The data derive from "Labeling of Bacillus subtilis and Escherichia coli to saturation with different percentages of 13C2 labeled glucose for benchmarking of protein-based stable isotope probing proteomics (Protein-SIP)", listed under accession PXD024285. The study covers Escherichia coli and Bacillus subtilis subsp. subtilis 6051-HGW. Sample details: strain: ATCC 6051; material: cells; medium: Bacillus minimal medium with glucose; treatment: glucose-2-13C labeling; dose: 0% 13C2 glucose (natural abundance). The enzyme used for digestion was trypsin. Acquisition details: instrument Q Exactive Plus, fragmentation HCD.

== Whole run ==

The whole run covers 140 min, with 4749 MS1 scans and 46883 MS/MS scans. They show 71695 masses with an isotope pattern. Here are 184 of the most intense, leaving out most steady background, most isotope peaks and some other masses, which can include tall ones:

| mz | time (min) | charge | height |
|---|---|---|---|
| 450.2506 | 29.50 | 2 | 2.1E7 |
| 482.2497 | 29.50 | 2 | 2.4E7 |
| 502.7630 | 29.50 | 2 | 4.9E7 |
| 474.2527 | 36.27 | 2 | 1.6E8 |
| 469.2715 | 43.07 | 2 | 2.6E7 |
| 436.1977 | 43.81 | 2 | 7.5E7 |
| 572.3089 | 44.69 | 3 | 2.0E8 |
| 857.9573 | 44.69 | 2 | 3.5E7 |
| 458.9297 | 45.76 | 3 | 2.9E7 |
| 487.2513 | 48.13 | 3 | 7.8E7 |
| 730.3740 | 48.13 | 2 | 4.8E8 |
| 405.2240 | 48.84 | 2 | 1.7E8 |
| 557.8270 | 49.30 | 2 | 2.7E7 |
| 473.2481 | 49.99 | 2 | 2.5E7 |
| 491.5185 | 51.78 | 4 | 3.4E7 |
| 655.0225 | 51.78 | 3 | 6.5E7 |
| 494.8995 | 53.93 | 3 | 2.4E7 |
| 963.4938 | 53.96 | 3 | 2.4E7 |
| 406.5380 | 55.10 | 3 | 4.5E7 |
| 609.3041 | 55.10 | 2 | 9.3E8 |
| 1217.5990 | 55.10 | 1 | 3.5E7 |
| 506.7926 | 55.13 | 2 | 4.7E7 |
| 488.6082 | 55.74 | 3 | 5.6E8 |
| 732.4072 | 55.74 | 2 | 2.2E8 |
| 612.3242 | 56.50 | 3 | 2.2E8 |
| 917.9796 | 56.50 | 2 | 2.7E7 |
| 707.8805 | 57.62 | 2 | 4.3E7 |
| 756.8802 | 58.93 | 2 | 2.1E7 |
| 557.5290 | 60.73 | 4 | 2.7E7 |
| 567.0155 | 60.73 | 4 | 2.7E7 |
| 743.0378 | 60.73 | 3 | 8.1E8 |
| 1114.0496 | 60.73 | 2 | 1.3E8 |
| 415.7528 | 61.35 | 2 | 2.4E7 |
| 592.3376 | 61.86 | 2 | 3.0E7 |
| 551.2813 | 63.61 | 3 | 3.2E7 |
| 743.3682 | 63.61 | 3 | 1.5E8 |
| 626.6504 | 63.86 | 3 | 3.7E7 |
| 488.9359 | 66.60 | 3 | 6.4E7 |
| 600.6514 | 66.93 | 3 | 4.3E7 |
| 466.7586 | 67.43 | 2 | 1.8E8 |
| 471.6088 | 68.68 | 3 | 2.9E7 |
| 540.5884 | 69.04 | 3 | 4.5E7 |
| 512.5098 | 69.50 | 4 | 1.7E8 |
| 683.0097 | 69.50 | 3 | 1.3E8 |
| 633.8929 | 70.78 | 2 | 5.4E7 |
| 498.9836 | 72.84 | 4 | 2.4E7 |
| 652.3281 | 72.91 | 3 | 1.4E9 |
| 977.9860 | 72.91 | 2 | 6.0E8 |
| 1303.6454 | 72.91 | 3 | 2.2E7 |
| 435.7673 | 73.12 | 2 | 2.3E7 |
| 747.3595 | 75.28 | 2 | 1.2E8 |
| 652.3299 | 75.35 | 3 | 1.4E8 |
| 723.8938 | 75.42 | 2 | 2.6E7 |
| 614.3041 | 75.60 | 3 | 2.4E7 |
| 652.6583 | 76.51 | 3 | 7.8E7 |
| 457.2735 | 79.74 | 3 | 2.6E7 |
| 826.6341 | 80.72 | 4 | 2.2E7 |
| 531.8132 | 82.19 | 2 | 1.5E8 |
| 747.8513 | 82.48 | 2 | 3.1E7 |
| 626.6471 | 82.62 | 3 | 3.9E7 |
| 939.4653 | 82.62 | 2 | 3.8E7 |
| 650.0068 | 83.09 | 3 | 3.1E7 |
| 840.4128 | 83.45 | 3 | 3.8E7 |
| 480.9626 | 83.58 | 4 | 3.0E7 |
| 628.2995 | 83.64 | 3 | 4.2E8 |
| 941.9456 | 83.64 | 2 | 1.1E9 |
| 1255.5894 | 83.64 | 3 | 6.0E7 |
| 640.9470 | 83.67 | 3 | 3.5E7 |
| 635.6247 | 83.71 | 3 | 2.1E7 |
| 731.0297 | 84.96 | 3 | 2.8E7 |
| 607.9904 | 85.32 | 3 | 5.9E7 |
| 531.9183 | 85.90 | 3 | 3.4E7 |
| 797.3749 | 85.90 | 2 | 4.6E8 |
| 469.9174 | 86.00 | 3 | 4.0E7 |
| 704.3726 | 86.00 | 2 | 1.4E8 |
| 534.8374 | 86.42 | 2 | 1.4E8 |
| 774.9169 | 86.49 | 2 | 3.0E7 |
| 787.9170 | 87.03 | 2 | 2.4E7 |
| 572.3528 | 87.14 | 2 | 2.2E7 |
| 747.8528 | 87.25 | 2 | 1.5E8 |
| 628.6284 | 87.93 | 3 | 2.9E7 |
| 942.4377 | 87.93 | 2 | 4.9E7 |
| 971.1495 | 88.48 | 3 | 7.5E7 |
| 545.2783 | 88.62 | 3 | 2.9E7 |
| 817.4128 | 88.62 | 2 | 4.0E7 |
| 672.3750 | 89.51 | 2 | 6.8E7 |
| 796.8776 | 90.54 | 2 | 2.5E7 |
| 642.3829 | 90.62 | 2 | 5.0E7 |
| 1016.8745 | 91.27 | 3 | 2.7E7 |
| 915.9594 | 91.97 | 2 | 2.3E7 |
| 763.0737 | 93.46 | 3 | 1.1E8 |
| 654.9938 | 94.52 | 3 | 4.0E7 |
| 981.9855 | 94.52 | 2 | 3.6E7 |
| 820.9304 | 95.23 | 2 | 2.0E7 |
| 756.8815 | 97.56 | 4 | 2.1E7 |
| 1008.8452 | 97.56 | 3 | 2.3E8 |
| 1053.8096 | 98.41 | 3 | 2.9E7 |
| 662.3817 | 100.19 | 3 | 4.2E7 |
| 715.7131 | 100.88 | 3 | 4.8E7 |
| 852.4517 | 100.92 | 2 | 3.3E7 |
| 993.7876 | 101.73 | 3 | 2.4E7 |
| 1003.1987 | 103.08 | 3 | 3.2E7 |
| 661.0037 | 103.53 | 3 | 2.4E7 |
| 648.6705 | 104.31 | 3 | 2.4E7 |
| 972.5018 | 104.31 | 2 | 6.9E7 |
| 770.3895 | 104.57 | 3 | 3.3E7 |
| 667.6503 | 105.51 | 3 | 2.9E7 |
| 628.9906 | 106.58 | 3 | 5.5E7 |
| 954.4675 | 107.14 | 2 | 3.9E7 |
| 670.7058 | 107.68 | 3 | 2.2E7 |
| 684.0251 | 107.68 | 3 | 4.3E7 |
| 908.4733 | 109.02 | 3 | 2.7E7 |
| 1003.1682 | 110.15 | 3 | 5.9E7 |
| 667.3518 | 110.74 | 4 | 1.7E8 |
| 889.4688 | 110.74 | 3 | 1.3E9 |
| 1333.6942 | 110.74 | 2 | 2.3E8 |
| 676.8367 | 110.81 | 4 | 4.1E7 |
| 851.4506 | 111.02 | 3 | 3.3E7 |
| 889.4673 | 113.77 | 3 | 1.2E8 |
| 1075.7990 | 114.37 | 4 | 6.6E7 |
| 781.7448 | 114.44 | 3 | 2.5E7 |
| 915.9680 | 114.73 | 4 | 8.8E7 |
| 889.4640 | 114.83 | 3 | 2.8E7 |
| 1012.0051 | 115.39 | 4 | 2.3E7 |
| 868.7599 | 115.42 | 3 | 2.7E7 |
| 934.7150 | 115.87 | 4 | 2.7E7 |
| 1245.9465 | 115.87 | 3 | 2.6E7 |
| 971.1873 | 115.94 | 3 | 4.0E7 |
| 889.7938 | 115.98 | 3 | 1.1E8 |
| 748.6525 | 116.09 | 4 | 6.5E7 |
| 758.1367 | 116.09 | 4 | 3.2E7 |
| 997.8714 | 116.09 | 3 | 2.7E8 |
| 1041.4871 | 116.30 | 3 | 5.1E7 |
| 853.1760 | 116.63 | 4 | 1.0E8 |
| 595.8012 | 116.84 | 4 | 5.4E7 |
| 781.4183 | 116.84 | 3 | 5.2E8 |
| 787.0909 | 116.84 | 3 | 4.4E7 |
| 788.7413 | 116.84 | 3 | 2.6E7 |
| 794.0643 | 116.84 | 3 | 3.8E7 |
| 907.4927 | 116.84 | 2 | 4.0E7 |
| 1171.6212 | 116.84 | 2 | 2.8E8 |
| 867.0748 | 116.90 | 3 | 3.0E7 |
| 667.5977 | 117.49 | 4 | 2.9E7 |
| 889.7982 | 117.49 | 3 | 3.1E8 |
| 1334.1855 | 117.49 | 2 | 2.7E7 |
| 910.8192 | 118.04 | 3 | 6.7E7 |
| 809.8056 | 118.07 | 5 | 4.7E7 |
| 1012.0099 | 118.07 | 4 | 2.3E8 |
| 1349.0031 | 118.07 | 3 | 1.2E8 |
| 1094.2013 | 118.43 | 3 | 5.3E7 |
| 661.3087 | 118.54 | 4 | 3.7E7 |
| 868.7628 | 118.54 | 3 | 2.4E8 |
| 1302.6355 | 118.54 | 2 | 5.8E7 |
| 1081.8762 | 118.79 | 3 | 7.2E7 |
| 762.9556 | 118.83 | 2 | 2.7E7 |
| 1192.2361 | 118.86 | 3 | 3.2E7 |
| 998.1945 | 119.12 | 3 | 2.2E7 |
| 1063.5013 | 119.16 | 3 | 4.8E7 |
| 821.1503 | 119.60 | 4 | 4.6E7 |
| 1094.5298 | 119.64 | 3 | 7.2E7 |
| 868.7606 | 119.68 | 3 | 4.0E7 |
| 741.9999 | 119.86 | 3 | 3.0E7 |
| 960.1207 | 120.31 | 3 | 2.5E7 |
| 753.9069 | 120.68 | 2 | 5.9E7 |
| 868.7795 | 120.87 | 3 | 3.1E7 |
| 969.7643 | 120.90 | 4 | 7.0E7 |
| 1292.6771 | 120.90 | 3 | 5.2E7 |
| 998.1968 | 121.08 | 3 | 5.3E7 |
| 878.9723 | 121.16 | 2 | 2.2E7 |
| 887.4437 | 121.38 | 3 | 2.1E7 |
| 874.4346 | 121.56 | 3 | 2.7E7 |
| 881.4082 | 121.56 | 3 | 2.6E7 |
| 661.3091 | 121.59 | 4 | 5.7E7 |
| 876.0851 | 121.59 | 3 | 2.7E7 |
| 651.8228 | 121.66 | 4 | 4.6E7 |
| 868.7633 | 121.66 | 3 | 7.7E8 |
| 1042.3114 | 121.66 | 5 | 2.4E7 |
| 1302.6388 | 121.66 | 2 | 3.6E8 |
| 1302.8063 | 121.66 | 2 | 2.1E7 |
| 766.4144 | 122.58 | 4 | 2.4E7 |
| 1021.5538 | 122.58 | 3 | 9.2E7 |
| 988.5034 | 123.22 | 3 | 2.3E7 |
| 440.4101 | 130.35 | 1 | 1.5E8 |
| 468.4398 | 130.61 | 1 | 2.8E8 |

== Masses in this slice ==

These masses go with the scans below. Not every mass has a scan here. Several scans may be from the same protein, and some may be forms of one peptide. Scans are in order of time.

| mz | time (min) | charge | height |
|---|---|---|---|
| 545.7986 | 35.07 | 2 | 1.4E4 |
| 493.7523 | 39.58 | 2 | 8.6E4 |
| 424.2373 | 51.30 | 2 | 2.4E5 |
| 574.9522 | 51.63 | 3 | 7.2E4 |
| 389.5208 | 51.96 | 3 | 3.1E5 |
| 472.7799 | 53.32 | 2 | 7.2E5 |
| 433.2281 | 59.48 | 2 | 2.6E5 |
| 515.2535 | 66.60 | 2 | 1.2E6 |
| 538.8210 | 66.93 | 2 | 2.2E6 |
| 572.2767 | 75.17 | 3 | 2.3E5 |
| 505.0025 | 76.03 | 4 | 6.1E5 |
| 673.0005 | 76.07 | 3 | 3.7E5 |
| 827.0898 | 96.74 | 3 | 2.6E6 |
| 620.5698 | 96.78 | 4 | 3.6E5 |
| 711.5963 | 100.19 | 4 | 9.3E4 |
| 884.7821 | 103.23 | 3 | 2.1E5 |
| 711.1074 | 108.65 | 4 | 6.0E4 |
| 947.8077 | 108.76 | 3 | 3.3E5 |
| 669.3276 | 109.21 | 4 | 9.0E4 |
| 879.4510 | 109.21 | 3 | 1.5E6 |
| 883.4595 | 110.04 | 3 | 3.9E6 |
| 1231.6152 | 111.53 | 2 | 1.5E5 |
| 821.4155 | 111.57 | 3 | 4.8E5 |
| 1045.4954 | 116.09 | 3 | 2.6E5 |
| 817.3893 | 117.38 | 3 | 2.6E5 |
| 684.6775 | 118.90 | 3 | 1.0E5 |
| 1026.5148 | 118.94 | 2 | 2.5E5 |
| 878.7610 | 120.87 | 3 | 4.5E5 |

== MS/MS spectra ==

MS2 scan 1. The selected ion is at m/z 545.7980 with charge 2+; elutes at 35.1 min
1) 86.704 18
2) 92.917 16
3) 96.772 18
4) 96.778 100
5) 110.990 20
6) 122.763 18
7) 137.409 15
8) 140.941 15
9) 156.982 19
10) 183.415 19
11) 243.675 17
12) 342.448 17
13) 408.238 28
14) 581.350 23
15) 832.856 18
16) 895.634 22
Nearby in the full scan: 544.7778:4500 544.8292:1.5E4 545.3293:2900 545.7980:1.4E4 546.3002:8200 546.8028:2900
Ions assigned: 581.350 -> y5 | 408.238 -> y7 2+
Peptide: QFPHHAVVR - 0.90

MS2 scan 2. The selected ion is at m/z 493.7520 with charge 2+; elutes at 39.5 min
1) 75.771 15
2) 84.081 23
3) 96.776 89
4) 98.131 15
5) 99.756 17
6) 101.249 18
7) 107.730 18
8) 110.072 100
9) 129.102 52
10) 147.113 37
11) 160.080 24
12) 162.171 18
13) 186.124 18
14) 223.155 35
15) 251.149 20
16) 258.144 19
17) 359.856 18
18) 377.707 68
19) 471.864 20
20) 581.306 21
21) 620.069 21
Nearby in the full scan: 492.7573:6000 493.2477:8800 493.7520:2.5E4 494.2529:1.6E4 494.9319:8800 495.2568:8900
Ions assigned: no assignments
Peptide: no confident match

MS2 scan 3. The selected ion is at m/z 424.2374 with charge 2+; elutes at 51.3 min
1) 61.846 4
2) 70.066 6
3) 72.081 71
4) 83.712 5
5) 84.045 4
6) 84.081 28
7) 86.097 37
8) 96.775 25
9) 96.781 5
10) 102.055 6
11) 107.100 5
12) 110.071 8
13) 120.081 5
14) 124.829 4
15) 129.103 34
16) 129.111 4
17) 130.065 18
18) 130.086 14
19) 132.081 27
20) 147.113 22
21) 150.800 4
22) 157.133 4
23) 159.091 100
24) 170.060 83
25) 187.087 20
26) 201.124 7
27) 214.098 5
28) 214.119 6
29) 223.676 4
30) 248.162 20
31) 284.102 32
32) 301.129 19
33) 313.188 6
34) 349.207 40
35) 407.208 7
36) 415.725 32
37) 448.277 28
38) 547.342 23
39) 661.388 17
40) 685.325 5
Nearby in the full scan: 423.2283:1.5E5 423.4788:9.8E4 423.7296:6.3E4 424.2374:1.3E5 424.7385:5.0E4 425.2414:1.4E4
Ions assigned: 147.113 -> y1 | 248.162 -> y2 | 349.207 -> y3 | 448.277 -> y4 | 547.342 -> y5 | 661.388 -> y6 | 301.129 -> b2 | 129.103 -> y1-H2O | 130.086 -> y1-NH3 | 284.102 -> b2-NH3 | 415.725 -> prec-NH3 2+ | 201.124 -> internal-VT | 214.119 -> internal-NV | 313.188 -> internal-NVV | 72.081 -> imm V | 84.081 -> imm K-NH3 | 159.091 -> imm W
Peptide: WNVVTTK - 0.99

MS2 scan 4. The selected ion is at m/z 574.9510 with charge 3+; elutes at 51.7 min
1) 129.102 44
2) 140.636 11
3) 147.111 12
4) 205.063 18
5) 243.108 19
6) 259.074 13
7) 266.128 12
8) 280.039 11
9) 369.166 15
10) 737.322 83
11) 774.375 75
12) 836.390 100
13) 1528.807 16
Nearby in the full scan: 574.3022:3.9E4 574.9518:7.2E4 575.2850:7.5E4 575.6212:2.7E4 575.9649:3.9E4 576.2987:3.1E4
Ions assigned: 774.375 -> y7 | 266.128 -> b3 | 737.322 -> b8 | 369.166 -> b8 2+ | 836.390 -> b9
Peptide: GAHVEAGDVLGVNNEKN - 0.90

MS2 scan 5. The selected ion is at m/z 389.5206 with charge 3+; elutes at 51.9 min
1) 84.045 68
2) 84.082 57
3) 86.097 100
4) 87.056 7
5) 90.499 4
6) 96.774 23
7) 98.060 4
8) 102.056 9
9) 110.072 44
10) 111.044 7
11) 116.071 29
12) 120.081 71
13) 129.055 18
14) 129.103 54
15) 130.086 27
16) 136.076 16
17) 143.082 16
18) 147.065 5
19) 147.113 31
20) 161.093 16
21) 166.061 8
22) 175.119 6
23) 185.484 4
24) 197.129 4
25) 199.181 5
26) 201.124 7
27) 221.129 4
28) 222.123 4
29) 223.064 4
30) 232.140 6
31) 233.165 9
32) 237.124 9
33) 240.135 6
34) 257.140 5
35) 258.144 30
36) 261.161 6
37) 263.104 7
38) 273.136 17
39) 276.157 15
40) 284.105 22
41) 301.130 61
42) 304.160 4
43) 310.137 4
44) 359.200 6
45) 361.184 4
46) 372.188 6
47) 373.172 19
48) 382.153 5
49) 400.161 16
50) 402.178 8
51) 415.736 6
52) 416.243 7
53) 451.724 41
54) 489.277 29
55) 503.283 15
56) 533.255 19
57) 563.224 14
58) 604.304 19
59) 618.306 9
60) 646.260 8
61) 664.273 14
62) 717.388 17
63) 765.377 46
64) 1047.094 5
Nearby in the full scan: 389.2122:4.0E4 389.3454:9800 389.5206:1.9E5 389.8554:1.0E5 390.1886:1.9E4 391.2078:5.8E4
Ions assigned: 147.113 -> y1 | 276.157 -> y2 | 503.283 -> y4 | 618.306 -> y5 | 765.377 -> y6 | 451.724 -> y7 2+ | 533.255 -> y8 2+ | 402.178 -> b3 | 664.273 -> b5 | 129.103 -> y1-H2O | 130.086 -> y1-NH3 | 258.144 -> y2-H2O | 372.188 -> y3-H2O | 373.172 -> y3-NH3 | 646.260 -> b5-H2O | 237.124 -> a2 | 263.104 -> internal-FD | 273.136 -> internal-YH-CO | 301.130 -> internal-YH | 400.161 -> internal-HFD | 563.224 -> internal-YHFD | 84.045 -> imm E-H2O | 84.082 -> imm K-NH3 | 86.097 -> imm L/I | 87.056 -> imm N | 102.056 -> imm E | 110.072 -> imm H | 120.081 -> imm F | 136.076 -> imm Y
Peptide: TYHFDINEK - 0.99
Probable co-eluting peptide: STFLIDKEGR (3+, m/z 389.21): 175.119 -> y1 | 232.140 -> y2 | 361.184 -> y3 | 489.277 -> y4 | 604.304 -> y5 | 717.388 -> y6

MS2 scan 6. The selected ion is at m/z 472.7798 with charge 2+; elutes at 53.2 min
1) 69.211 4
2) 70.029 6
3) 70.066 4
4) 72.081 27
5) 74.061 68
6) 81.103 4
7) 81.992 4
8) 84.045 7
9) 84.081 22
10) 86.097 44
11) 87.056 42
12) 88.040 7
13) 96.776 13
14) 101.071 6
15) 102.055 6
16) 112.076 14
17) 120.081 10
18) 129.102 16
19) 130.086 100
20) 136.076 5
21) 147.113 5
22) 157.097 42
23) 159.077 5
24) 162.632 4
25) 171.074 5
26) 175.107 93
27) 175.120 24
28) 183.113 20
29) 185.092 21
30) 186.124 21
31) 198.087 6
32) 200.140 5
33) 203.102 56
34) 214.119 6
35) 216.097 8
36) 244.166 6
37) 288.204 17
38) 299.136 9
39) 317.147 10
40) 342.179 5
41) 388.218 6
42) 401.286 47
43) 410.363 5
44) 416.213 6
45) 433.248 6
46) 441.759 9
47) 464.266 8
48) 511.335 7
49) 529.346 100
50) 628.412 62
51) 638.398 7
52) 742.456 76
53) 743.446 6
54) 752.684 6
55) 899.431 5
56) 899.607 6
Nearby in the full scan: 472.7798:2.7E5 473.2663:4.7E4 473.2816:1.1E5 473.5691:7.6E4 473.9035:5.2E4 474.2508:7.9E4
Ions assigned: 175.120 -> y1 | 288.204 -> y2 | 401.286 -> y3 | 529.346 -> y4 | 628.412 -> y5 | 742.456 -> y6 | 203.102 -> b2 | 317.147 -> b3 | 416.213 -> b4 | 511.335 -> y4-H2O | 185.092 -> b2-H2O | 299.136 -> b3-H2O | 74.061 -> a1 | 175.107 -> a2 | 388.218 -> a4 | 464.266 -> prec-NH3 2+ | 186.124 -> internal-NV-CO | 198.087 -> internal-TN-H2O | 214.119 -> internal-NV | 216.097 -> internal-TN | 342.179 -> internal-NVQ | 72.081 -> imm V | 84.045 -> imm Q-NH3 | 86.097 -> imm L/I | 87.056 -> imm N | 101.071 -> imm Q
Peptide: TTNVQLLR - 0.99

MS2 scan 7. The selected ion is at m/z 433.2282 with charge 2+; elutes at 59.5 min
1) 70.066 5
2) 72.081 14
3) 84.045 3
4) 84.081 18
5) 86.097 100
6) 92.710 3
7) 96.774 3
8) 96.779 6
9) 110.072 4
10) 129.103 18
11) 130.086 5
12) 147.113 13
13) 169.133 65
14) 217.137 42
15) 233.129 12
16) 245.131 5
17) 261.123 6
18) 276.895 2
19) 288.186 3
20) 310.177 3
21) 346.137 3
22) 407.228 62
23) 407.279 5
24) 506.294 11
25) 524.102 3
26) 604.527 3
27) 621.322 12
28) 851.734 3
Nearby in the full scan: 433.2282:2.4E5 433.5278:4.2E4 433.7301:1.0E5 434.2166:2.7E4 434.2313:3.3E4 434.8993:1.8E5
Ions assigned: 147.113 -> y1 | 310.177 -> y2 | 407.228 -> y3 | 506.294 -> y4 | 621.322 -> y5 | 245.131 -> b2 | 129.103 -> y1-H2O | 130.086 -> y1-NH3 | 217.137 -> a2 | 233.129 -> internal-PY-CO | 261.123 -> internal-PY | 70.066 -> imm P | 72.081 -> imm V | 84.081 -> imm K-NH3 | 86.097 -> imm L/I
Peptide: LMDVPYK - 0.99

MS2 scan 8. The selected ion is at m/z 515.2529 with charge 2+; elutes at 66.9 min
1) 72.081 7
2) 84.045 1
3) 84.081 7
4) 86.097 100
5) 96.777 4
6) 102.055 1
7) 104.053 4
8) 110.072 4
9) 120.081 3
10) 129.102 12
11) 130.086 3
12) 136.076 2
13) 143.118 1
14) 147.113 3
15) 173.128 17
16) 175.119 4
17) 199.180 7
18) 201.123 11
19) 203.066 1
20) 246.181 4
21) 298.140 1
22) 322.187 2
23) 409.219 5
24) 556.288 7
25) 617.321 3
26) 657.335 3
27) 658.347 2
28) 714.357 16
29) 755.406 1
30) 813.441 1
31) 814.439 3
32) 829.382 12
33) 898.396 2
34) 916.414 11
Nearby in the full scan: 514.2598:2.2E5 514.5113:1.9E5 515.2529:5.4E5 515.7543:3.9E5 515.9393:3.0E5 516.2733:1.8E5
Ions assigned: 175.119 -> y1 | 322.187 -> y2 | 409.219 -> y3 | 556.288 -> y4 | 657.335 -> y5 | 714.357 -> y6 | 829.382 -> y7 | 916.414 -> y8 | 201.123 -> b2 | 298.140 -> b3-H2O | 173.128 -> a2 | 203.066 -> internal-SD | 86.097 -> imm L/I | 120.081 -> imm F
Peptide: ISDGTFSFR - 0.99

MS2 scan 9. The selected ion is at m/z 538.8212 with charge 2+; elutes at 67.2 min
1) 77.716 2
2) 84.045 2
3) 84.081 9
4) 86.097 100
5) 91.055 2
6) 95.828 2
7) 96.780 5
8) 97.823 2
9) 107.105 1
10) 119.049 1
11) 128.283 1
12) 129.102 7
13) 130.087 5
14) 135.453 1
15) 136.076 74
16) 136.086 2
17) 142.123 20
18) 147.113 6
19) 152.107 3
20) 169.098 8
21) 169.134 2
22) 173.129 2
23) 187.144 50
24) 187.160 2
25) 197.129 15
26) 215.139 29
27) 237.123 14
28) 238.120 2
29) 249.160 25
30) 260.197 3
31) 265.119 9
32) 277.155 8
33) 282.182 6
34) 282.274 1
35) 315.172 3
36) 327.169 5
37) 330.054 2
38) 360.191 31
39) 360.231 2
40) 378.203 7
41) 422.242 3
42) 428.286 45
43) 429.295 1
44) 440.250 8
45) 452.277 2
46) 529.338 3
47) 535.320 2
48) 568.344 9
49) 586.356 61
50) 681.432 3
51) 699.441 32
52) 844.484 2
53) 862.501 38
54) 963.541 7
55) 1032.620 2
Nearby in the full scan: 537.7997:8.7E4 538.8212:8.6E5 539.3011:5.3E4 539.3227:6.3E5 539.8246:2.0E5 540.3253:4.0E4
Ions assigned: 147.113 -> y1 | 260.197 -> y2 | 428.286 -> y4 | 529.338 -> y5 | 586.356 -> y6 | 699.441 -> y7 | 862.501 -> y8 | 215.139 -> b2 | 378.203 -> b3 | 129.102 -> y1-H2O | 130.087 -> y1-NH3 | 568.344 -> y6-H2O | 681.432 -> y7-H2O | 197.129 -> b2-H2O | 360.191 -> b3-H2O | 187.144 -> a2 | 169.098 -> internal-PA | 237.123 -> internal-TY-CO | 249.160 -> internal-YL-CO | 265.119 -> internal-TY | 277.155 -> internal-YL | 282.182 -> internal-PAI | 84.081 -> imm K-NH3 | 86.097 -> imm L/I | 136.076 -> imm Y
Peptide: ITYLGTPAIK - 0.99

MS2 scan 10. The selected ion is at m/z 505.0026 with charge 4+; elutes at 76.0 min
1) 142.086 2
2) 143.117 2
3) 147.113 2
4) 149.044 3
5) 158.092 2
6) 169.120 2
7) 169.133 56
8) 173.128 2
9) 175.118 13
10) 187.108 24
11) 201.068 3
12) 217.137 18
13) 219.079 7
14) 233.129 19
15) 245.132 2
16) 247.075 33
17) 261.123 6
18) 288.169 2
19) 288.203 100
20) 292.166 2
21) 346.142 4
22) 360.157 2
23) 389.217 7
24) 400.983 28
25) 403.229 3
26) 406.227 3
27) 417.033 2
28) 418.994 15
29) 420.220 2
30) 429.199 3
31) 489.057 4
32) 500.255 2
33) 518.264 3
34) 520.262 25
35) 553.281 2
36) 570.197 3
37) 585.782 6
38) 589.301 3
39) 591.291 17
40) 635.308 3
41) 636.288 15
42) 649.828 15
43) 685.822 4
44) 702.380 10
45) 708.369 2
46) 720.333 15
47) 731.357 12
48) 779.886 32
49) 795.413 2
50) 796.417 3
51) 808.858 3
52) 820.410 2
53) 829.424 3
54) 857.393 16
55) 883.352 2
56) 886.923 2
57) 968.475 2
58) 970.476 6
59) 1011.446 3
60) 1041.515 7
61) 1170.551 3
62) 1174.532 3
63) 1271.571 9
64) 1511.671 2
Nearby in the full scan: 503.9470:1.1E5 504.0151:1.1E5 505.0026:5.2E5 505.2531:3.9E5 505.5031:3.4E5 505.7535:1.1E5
Ions assigned: 175.118 -> y1 | 288.203 -> y2 | 403.229 -> y3 | 591.291 -> y5 | 720.333 -> y6 | 857.393 -> y7 | 429.199 -> y7 2+ | 970.476 -> y8 | 1041.515 -> y9 | 1170.551 -> y10 | 585.782 -> y10 2+ | 649.828 -> y11 2+ | 731.357 -> y12 2+ | 779.886 -> y13 2+ | 520.262 -> y13 3+ | 829.424 -> y14 2+ | 553.281 -> y14 3+ | 886.923 -> y15 2+ | 635.308 -> y16 3+ | 245.132 -> b2 | 360.157 -> b3 | 158.092 -> y1-NH3 | 820.410 -> y14-H2O 2+ | 217.137 -> a2 | 219.079 -> internal-MD-CO | 233.129 -> internal-PY-CO | 247.075 -> internal-MD | 261.123 -> internal-PY | 292.166 -> internal-YK | 346.142 -> internal-MDV | 389.217 -> internal-PYK | 589.301 -> internal-PYKEA | 702.380 -> internal-PYKEAL
Peptide: LMDVPYKEALHEGMDLR - 0.99

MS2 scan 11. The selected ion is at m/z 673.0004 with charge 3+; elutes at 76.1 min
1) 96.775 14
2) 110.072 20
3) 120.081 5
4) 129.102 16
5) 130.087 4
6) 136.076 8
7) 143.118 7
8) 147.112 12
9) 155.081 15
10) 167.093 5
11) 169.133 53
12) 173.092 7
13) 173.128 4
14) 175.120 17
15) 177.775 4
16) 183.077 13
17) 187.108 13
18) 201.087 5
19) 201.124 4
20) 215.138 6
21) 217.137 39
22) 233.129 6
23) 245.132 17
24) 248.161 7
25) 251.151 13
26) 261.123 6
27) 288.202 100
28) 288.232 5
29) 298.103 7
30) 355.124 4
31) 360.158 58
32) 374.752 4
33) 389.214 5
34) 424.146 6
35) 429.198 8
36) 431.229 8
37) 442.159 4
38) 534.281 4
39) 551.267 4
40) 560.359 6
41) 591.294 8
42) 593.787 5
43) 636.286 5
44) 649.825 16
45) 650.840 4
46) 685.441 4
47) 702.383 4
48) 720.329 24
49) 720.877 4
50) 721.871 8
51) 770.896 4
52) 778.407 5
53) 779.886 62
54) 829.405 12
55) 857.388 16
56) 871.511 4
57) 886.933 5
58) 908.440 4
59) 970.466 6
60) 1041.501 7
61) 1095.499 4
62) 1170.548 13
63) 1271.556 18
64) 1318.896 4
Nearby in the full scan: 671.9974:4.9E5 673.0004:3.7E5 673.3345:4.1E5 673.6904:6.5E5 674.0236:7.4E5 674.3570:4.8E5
Same neutral mass as scan 10, at another charge and at about the same time. Recurring here: scan 10's y7 2+, y8, y9, y10, y11 2+, y13 2+, y14 2+ and y15 2+.
Ions assigned: 175.120 -> y1 | 288.202 -> y2 | 534.281 -> y4 | 591.294 -> y5 | 720.329 -> y6 | 857.388 -> y7 | 429.198 -> y7 2+ | 970.466 -> y8 | 1041.501 -> y9 | 1170.548 -> y10 | 649.825 -> y11 2+ | 779.886 -> y13 2+ | 829.405 -> y14 2+ | 886.933 -> y15 2+ | 245.132 -> b2 | 360.158 -> b3 | 770.896 -> y13-H2O 2+ | 217.137 -> a2 | 173.092 -> internal-EA-CO | 183.077 -> internal-EA-H2O | 201.087 -> internal-EA | 233.129 -> internal-PY-CO | 251.151 -> internal-LH | 261.123 -> internal-PY | 389.214 -> internal-PYK | 702.383 -> internal-PYKEAL | 110.072 -> imm H | 136.076 -> imm Y
Peptide: LMDVPYKEALHEGMDLR - 0.99

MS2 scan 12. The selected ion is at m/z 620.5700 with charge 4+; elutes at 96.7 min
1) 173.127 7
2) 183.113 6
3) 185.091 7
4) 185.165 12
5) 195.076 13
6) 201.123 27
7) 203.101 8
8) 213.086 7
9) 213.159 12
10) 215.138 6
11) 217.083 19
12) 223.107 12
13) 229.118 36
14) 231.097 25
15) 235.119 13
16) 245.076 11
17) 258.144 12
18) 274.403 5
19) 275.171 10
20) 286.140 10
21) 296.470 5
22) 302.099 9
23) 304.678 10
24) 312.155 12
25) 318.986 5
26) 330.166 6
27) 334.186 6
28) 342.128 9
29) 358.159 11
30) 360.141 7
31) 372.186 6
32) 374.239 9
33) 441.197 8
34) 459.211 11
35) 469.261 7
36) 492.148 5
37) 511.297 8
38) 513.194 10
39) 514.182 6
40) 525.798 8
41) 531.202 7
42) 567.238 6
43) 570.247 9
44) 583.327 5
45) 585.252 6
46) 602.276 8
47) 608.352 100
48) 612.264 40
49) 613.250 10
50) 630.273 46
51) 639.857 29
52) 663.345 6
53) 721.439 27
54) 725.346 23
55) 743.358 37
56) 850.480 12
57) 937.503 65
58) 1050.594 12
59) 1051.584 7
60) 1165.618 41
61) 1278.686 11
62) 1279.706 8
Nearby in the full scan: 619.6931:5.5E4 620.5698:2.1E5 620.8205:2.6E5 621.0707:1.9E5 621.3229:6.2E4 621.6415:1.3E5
Ions assigned: 275.171 -> y2 | 374.239 -> y3 | 511.297 -> y4 | 608.352 -> y5 | 304.678 -> y5 2+ | 721.439 -> y6 | 850.480 -> y7 | 937.503 -> y8 | 469.261 -> y8 2+ | 1050.594 -> y9 | 525.798 -> y9 2+ | 1165.618 -> y10 | 1278.686 -> y11 | 639.857 -> y11 2+ | 531.202 -> b5 | 630.273 -> b6 | 743.358 -> b7 | 258.144 -> y2-NH3 | 213.086 -> b2-NH3 | 513.194 -> b5-H2O | 514.182 -> b5-NH3 | 612.264 -> b6-H2O | 613.250 -> b6-NH3 | 725.346 -> b7-H2O | 602.276 -> a6 | 173.127 -> internal-LS-CO | 183.113 -> internal-LS-H2O | 185.165 -> internal-VI-CO | 201.123 -> internal-LS | 203.101 -> internal-ET-CO | 213.159 -> internal-VI | 217.083 -> internal-TD | 229.118 -> internal-VE | 231.097 -> internal-ET | 235.119 -> internal-PH | 245.076 -> internal-DE | 286.140 -> internal-EGV | 302.099 -> internal-DEG | 312.155 -> internal-VET-H2O | 330.166 -> internal-VET | 334.186 -> internal-PHV | 342.128 -> internal-ETE-H2O | 358.159 -> internal-EID | 360.141 -> internal-ETE | 459.211 -> internal-VETE
Peptide: QTDEGVIVETEIDLSELPHVQK - 0.99

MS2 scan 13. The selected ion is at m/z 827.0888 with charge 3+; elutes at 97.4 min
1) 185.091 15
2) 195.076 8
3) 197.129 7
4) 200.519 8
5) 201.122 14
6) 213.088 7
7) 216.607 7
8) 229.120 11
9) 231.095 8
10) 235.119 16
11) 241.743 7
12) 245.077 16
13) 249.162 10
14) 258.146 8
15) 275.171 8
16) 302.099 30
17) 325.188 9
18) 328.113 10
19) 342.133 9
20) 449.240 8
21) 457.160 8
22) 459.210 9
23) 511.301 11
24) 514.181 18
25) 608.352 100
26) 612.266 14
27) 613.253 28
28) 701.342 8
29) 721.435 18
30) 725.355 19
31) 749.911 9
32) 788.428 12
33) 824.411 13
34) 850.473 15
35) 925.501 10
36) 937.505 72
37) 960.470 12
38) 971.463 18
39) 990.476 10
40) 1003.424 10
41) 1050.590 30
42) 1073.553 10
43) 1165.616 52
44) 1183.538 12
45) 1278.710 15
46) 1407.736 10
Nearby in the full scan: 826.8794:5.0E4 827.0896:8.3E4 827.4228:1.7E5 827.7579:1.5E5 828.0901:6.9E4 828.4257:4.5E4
The same neutral mass as scan 12, at another charge. Recurring here: that scan's y4, y5, y6, y7, y8, y9, y10 and y11.
Ions assigned: 275.171 -> y2 | 511.301 -> y4 | 608.352 -> y5 | 721.435 -> y6 | 850.473 -> y7 | 937.505 -> y8 | 1050.590 -> y9 | 1165.616 -> y10 | 1278.710 -> y11 | 1407.736 -> y12 | 925.501 -> y16 2+ | 971.463 -> b9 | 258.146 -> y2-NH3 | 213.088 -> b2-NH3 | 328.113 -> b3-NH3 | 457.160 -> b4-NH3 | 514.181 -> b5-NH3 | 612.266 -> b6-H2O | 613.253 -> b6-NH3 | 725.355 -> b7-H2O | 824.411 -> b8-H2O | 1183.538 -> b11-H2O | 201.122 -> internal-LS | 229.120 -> internal-VE | 231.095 -> internal-ET | 235.119 -> internal-PH | 245.077 -> internal-DE | 302.099 -> internal-DEG | 459.210 -> internal-VETE
Peptide: QTDEGVIVETEIDLSELPHVQK - 0.99

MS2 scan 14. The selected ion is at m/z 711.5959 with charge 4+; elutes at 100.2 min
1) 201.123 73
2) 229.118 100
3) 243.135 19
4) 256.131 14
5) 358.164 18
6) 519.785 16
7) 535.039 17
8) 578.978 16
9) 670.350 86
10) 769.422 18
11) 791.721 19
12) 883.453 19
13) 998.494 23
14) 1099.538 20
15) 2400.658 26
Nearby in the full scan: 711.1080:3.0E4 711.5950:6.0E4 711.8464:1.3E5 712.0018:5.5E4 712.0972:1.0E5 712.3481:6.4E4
Ions assigned: 670.350 -> y6 | 769.422 -> y7 | 883.453 -> y8 | 998.494 -> y9 | 1099.538 -> y10 | 229.118 -> b2 | 201.123 -> a2 | 243.135 -> internal-IE
Peptide: LDAGDMISKVEVDIEETDNVGTLHDK - 0.60

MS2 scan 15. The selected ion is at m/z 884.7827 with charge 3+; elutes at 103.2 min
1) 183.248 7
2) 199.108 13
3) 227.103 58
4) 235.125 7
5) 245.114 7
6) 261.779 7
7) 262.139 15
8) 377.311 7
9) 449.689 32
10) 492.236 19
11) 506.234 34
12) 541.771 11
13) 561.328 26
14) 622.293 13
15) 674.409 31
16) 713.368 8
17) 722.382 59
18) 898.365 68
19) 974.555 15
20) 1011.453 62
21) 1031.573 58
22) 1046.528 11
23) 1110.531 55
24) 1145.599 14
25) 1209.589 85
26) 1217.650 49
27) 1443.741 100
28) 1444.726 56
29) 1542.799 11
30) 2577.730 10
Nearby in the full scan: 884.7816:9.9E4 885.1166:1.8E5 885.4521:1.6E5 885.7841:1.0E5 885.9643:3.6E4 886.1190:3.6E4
Ions assigned: 262.139 -> y2 | 561.328 -> y5 | 674.409 -> y6 | 974.555 -> y9 | 1031.573 -> y10 | 1217.650 -> y11 | 1443.741 -> y13 | 722.382 -> y13 2+ | 1542.799 -> y14 | 622.293 -> b6 | 898.365 -> b8 | 449.689 -> b8 2+ | 1011.453 -> b9 | 506.234 -> b9 2+ | 1110.531 -> b10 | 1209.589 -> b11 | 1046.528 -> b19 2+ | 245.114 -> y2-NH3 | 713.368 -> y13-H2O 2+ | 1145.599 -> b11-CH4SO | 199.108 -> internal-PE-CO | 227.103 -> internal-PE
Peptide: AGNEHLEM[+15.9949]IVVPEWGSNVISLVDK - 0.90

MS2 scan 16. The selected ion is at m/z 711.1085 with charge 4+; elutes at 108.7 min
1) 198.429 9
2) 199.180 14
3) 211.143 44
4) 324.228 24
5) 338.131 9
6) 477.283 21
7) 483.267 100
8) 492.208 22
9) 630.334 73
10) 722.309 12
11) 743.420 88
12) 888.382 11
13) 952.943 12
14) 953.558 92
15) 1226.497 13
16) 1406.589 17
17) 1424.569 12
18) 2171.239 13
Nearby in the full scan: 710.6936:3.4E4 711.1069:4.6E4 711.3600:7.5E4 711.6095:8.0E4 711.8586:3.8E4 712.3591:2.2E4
Ions assigned: 483.267 -> y4 | 630.334 -> y5 | 743.420 -> y6 | 953.558 -> y8 | 477.283 -> y8 2+ | 888.382 -> b16 2+ | 338.131 -> b3-H2O | 1226.497 -> b11-H2O | 211.143 -> internal-IP | 324.228 -> internal-IPI
Peptide: EPETAESFHDTPTLYGIPILFPPNR - 0.60

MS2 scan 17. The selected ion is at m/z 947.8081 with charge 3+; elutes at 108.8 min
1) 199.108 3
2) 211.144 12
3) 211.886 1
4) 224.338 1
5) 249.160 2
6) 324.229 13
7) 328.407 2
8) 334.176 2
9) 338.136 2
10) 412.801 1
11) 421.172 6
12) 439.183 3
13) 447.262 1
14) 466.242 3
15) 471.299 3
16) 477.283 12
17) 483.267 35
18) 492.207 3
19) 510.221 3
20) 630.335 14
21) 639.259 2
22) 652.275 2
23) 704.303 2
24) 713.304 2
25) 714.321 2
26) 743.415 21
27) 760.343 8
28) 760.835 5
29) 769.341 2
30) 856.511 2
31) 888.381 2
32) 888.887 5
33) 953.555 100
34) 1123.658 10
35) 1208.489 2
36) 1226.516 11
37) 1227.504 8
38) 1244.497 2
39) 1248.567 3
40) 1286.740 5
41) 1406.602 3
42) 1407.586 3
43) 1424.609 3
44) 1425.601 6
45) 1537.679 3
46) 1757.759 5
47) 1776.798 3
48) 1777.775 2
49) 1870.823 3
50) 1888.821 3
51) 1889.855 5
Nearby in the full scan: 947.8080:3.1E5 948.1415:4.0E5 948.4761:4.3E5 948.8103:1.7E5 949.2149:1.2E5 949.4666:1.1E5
Ions assigned: 483.267 -> y4 | 630.335 -> y5 | 743.415 -> y6 | 856.511 -> y7 | 953.555 -> y8 | 477.283 -> y8 2+ | 1123.658 -> y10 | 1286.740 -> y11 | 1244.497 -> b11 | 888.381 -> b16 2+ | 466.242 -> y4-NH3 | 338.136 -> b3-H2O | 439.183 -> b4-H2O | 510.221 -> b5-H2O | 639.259 -> b6-H2O | 1226.516 -> b11-H2O | 1424.609 -> b13-H2O | 1537.679 -> b14-H2O | 769.341 -> b14-H2O 2+ | 1757.759 -> b16-H2O | 1870.823 -> b17-H2O | 199.108 -> a2 | 211.144 -> internal-IP | 324.229 -> internal-IPI | 334.176 -> internal-LYG | 447.262 -> internal-LYGI | 471.299 -> internal-PILF
Peptide: EPETAESFHDTPTLYGIPILFPPNR - 0.90

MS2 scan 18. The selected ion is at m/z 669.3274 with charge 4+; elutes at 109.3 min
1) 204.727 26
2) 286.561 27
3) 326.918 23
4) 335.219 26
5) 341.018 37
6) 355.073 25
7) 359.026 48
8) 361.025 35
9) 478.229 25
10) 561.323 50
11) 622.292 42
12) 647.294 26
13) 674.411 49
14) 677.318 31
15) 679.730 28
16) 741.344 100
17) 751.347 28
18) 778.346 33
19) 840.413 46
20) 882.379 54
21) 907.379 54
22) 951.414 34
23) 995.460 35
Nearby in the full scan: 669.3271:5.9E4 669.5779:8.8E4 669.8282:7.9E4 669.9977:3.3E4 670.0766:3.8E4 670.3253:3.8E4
Ions assigned: 561.323 -> y5 | 674.411 -> y6 | 741.344 -> y13 2+ | 840.413 -> y15 2+ | 622.292 -> b6 | 751.347 -> b7 | 882.379 -> b8 | 995.460 -> b9 | 951.414 -> b17 2+
Peptide: AGNEHLEMIVVPEWGSNVISLVDK with a calcium ion in place of two protons (+37.947 Da) (unlocalised) - 0.40

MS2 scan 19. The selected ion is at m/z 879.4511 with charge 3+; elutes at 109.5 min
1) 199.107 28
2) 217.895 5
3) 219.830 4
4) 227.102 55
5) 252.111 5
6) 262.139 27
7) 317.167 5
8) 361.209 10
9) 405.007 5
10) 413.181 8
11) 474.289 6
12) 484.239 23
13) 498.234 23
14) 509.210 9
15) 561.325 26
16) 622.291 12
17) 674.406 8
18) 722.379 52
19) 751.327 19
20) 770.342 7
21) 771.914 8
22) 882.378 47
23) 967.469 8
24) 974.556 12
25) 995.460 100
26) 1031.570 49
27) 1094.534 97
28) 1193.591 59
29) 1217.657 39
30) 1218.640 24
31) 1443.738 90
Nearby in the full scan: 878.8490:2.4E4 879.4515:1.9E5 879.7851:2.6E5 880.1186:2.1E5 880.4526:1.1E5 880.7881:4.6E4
Compared with scan 15, this peptide measures about 15.99 Da lighter. Recurring here: that scan's y2, y5, y6, y9, y10, y11, y13 and y13 2+. Moved by the same mass, divided by the ion's charge: that scan's b8 to 882.378, b9 to 995.460, b9 2+ to 498.234, b10 to 1094.534, b11 to 1193.591.
Ions assigned: 262.139 -> y2 | 361.209 -> y3 | 474.289 -> y4 | 561.325 -> y5 | 674.406 -> y6 | 974.556 -> y9 | 1031.570 -> y10 | 1217.657 -> y11 | 1443.738 -> y13 | 722.379 -> y13 2+ | 771.914 -> y14 2+ | 509.210 -> b5 | 622.291 -> b6 | 751.327 -> b7 | 882.378 -> b8 | 995.460 -> b9 | 498.234 -> b9 2+ | 1094.534 -> b10 | 1193.591 -> b11 | 967.469 -> a9 | 199.107 -> internal-PE-CO | 227.102 -> internal-PE | 413.181 -> internal-PEW
Peptide: AGNEHLEMIVVPEWGSNVISLVDK - 0.99

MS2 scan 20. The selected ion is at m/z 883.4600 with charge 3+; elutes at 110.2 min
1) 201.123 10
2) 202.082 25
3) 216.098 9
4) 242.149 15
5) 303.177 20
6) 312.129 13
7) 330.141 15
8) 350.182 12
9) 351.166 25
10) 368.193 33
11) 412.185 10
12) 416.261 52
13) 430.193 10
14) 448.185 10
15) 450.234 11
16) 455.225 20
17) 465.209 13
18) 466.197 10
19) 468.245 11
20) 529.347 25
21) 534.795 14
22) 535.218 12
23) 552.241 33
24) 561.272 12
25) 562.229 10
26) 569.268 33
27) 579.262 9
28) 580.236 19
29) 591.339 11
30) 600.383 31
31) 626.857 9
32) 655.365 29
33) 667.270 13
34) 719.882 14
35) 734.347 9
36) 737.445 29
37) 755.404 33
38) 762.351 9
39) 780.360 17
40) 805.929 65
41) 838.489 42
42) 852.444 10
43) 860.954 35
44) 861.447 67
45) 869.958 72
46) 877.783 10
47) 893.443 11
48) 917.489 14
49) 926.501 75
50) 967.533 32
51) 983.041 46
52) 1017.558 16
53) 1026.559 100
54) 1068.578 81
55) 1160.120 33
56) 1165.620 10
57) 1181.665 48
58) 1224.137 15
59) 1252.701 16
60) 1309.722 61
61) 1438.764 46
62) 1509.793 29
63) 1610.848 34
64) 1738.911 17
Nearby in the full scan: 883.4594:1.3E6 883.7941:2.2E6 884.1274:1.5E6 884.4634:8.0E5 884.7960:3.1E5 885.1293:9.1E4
Ions assigned: no assignments
Peptide: no reliable match

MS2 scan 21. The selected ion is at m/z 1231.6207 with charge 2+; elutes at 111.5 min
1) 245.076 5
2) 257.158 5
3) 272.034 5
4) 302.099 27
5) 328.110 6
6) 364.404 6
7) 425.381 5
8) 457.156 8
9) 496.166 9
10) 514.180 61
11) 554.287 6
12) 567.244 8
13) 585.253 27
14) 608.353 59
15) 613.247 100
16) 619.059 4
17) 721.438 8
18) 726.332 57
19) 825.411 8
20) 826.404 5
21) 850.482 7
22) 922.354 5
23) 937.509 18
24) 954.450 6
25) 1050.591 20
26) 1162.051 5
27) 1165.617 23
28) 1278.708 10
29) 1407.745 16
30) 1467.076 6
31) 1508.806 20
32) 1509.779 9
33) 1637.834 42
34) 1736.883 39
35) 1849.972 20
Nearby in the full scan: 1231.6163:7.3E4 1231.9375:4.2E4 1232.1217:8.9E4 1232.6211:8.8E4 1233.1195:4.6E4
Compared with scan 13, this peptide measures about 17.02 Da lighter. Shared peaks include that scan's y5, y6, y7, y8, y9, y10, y11 and y12. Moved by the same mass: that scan's b9 to 954.450.
Ions assigned: 608.353 -> y5 | 721.438 -> y6 | 850.482 -> y7 | 937.509 -> y8 | 1050.591 -> y9 | 1165.617 -> y10 | 1278.708 -> y11 | 1407.745 -> y12 | 1508.806 -> y13 | 1637.834 -> y14 | 1736.883 -> y15 | 1849.972 -> y16 | 328.110 -> b3 | 457.156 -> b4 | 514.180 -> b5 | 613.247 -> b6 | 726.332 -> b7 | 825.411 -> b8 | 954.450 -> b9 | 496.166 -> b5-H2O | 585.253 -> a6 | 245.076 -> internal-DE | 302.099 -> internal-DEG
Peptide: [-17.0265]-QTDEGVIVETEIDLSELPHVQK - 0.99

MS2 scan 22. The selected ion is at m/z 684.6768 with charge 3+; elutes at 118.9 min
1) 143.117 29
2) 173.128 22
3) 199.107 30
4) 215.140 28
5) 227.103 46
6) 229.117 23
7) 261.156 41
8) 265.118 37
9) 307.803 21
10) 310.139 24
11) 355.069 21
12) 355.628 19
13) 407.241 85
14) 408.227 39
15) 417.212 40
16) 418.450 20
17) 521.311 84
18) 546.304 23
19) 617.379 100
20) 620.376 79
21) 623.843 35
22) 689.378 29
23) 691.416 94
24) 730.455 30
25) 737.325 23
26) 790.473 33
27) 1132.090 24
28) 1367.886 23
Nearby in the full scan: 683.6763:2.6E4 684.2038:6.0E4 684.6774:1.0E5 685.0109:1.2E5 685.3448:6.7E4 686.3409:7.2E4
Ions assigned: 261.156 -> y3 | 408.227 -> y4 | 521.311 -> y5 | 620.376 -> y6 | 691.416 -> y7 | 790.473 -> y8 | 623.843 -> y12 2+ | 265.118 -> a2 | 199.107 -> internal-PE-CO | 227.103 -> internal-PE | 229.117 -> internal-ID
Peptide: EYGIDLDPETEVAVLFGGK - 0.90

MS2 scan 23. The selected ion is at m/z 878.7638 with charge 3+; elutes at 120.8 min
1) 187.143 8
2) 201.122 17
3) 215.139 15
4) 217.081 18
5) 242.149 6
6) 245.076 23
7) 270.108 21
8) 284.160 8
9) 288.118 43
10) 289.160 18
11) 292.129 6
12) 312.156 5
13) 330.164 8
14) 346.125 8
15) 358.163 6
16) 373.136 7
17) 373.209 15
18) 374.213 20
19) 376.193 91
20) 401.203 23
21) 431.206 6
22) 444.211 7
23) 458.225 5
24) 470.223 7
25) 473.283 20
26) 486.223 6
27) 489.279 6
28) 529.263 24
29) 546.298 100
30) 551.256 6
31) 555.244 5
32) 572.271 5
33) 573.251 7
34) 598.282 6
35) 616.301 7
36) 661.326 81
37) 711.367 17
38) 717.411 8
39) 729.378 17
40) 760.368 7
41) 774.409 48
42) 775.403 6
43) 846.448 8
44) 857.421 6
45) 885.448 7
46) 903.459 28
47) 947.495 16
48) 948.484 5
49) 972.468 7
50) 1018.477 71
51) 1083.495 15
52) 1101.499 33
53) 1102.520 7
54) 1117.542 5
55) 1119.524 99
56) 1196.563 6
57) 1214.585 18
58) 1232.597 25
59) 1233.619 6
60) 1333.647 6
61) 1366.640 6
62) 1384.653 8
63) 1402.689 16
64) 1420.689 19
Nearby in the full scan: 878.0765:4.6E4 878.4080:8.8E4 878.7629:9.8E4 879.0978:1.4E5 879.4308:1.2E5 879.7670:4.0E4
Ions assigned: 289.160 -> y2 | 376.193 -> y3 | 489.279 -> y4 | 546.298 -> y5 | 661.326 -> y6 | 774.409 -> y7 | 903.459 -> y8 | 1018.477 -> y9 | 1119.524 -> y10 | 1232.597 -> y11 | 1333.647 -> y12 | 1420.689 -> y13 | 1117.542 -> y20 2+ | 288.118 -> b3 | 401.203 -> b4 | 529.263 -> b5 | 616.301 -> b6 | 729.378 -> b7 | 972.468 -> b9 | 1101.499 -> b10 | 1214.585 -> b11 | 885.448 -> y8-H2O | 551.256 -> y10-H2O 2+ | 270.108 -> b3-H2O | 598.282 -> b6-H2O | 711.367 -> b7-H2O | 1083.495 -> b10-H2O | 1196.563 -> b11-H2O | 1384.653 -> b13-H2O | 373.209 -> a4 | 187.143 -> internal-TL-CO | 201.122 -> internal-SI | 215.139 -> internal-TL | 217.081 -> internal-TD | 242.149 -> internal-LQ | 245.076 -> internal-DE | 312.156 -> internal-TDL-H2O | 330.164 -> internal-TDL | 346.125 -> internal-TDE | 358.163 -> internal-DEI | 373.136 -> internal-QDE | 444.211 -> internal-DLQS | 458.225 -> internal-TDLQ
Peptide: ATDLQSIQDEISTLTDEIDGISNR - 0.75

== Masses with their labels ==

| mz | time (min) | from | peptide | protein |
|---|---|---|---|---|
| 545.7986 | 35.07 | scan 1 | QFPHHAVVR | galM |
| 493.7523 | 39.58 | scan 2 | unknown | - |
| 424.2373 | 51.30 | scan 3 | WNVVTTK | galM |
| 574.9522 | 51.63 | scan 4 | GAHVEAGDVLGVNNEKN | fmt |
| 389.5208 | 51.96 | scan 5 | TYHFDINEK | galM |
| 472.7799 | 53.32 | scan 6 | TTNVQLLR | galM |
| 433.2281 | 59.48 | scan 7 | LMDVPYK | galM |
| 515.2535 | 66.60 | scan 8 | ISDGTFSFR | galM |
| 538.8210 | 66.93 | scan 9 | ITYLGTPAIK | galM |
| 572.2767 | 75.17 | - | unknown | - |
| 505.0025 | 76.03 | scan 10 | LMDVPYKEALHEGMDLR | galM |
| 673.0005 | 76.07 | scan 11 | LMDVPYKEALHEGMDLR | galM |
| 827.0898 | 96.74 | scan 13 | QTDEGVIVETEIDLSELPHVQK | galM |
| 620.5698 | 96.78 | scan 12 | QTDEGVIVETEIDLSELPHVQK | galM |
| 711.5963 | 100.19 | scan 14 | LDAGDMISKVEVDIEETDNVGTLHDK (uncertain) | fmt, if the peptide is right |
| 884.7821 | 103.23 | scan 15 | AGNEHLEM[+15.9949]IVVPEWGSNVISLVDK | galM |
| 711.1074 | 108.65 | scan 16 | EPETAESFHDTPTLYGIPILFPPNR (uncertain) | galM, if the peptide is right |
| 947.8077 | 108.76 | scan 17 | EPETAESFHDTPTLYGIPILFPPNR | galM |
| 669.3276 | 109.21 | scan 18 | AGNEHLEMIVVPEWGSNVISLVDK plus a calcium ion in place of two protons (+37.947 Da), site not determined (only a guess) | galM, if the peptide is right |
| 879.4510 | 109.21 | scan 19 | AGNEHLEMIVVPEWGSNVISLVDK | galM |
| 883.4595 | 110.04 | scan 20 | unknown | - |
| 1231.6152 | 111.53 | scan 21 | [-17.0265]-QTDEGVIVETEIDLSELPHVQK | galM |
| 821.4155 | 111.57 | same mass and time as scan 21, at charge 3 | [-17.0265]-QTDEGVIVETEIDLSELPHVQK | galM |
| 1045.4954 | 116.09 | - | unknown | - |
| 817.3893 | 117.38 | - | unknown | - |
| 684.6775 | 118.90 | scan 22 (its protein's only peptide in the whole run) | EYGIDLDPETEVAVLFGGK | mtnE (rests on one peptide) |
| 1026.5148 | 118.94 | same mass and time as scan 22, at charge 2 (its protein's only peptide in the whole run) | EYGIDLDPETEVAVLFGGK | mtnE (rests on one peptide) |
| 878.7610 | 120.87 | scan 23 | ATDLQSIQDEISTLTDEIDGISNR (uncertain) | - |

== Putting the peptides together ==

- Scans 1, 3, 5, 6, 7, 8, 9, 10, 11, 12, 13, 15, 17, 19 and 21: 11 peptides of Aldose 1-epimerase (galM, P39840). These scans cover residues 8-83, 86-94, 109-146 and 209-225 of its 325 residues. Scans 16 and 18 may belong here too.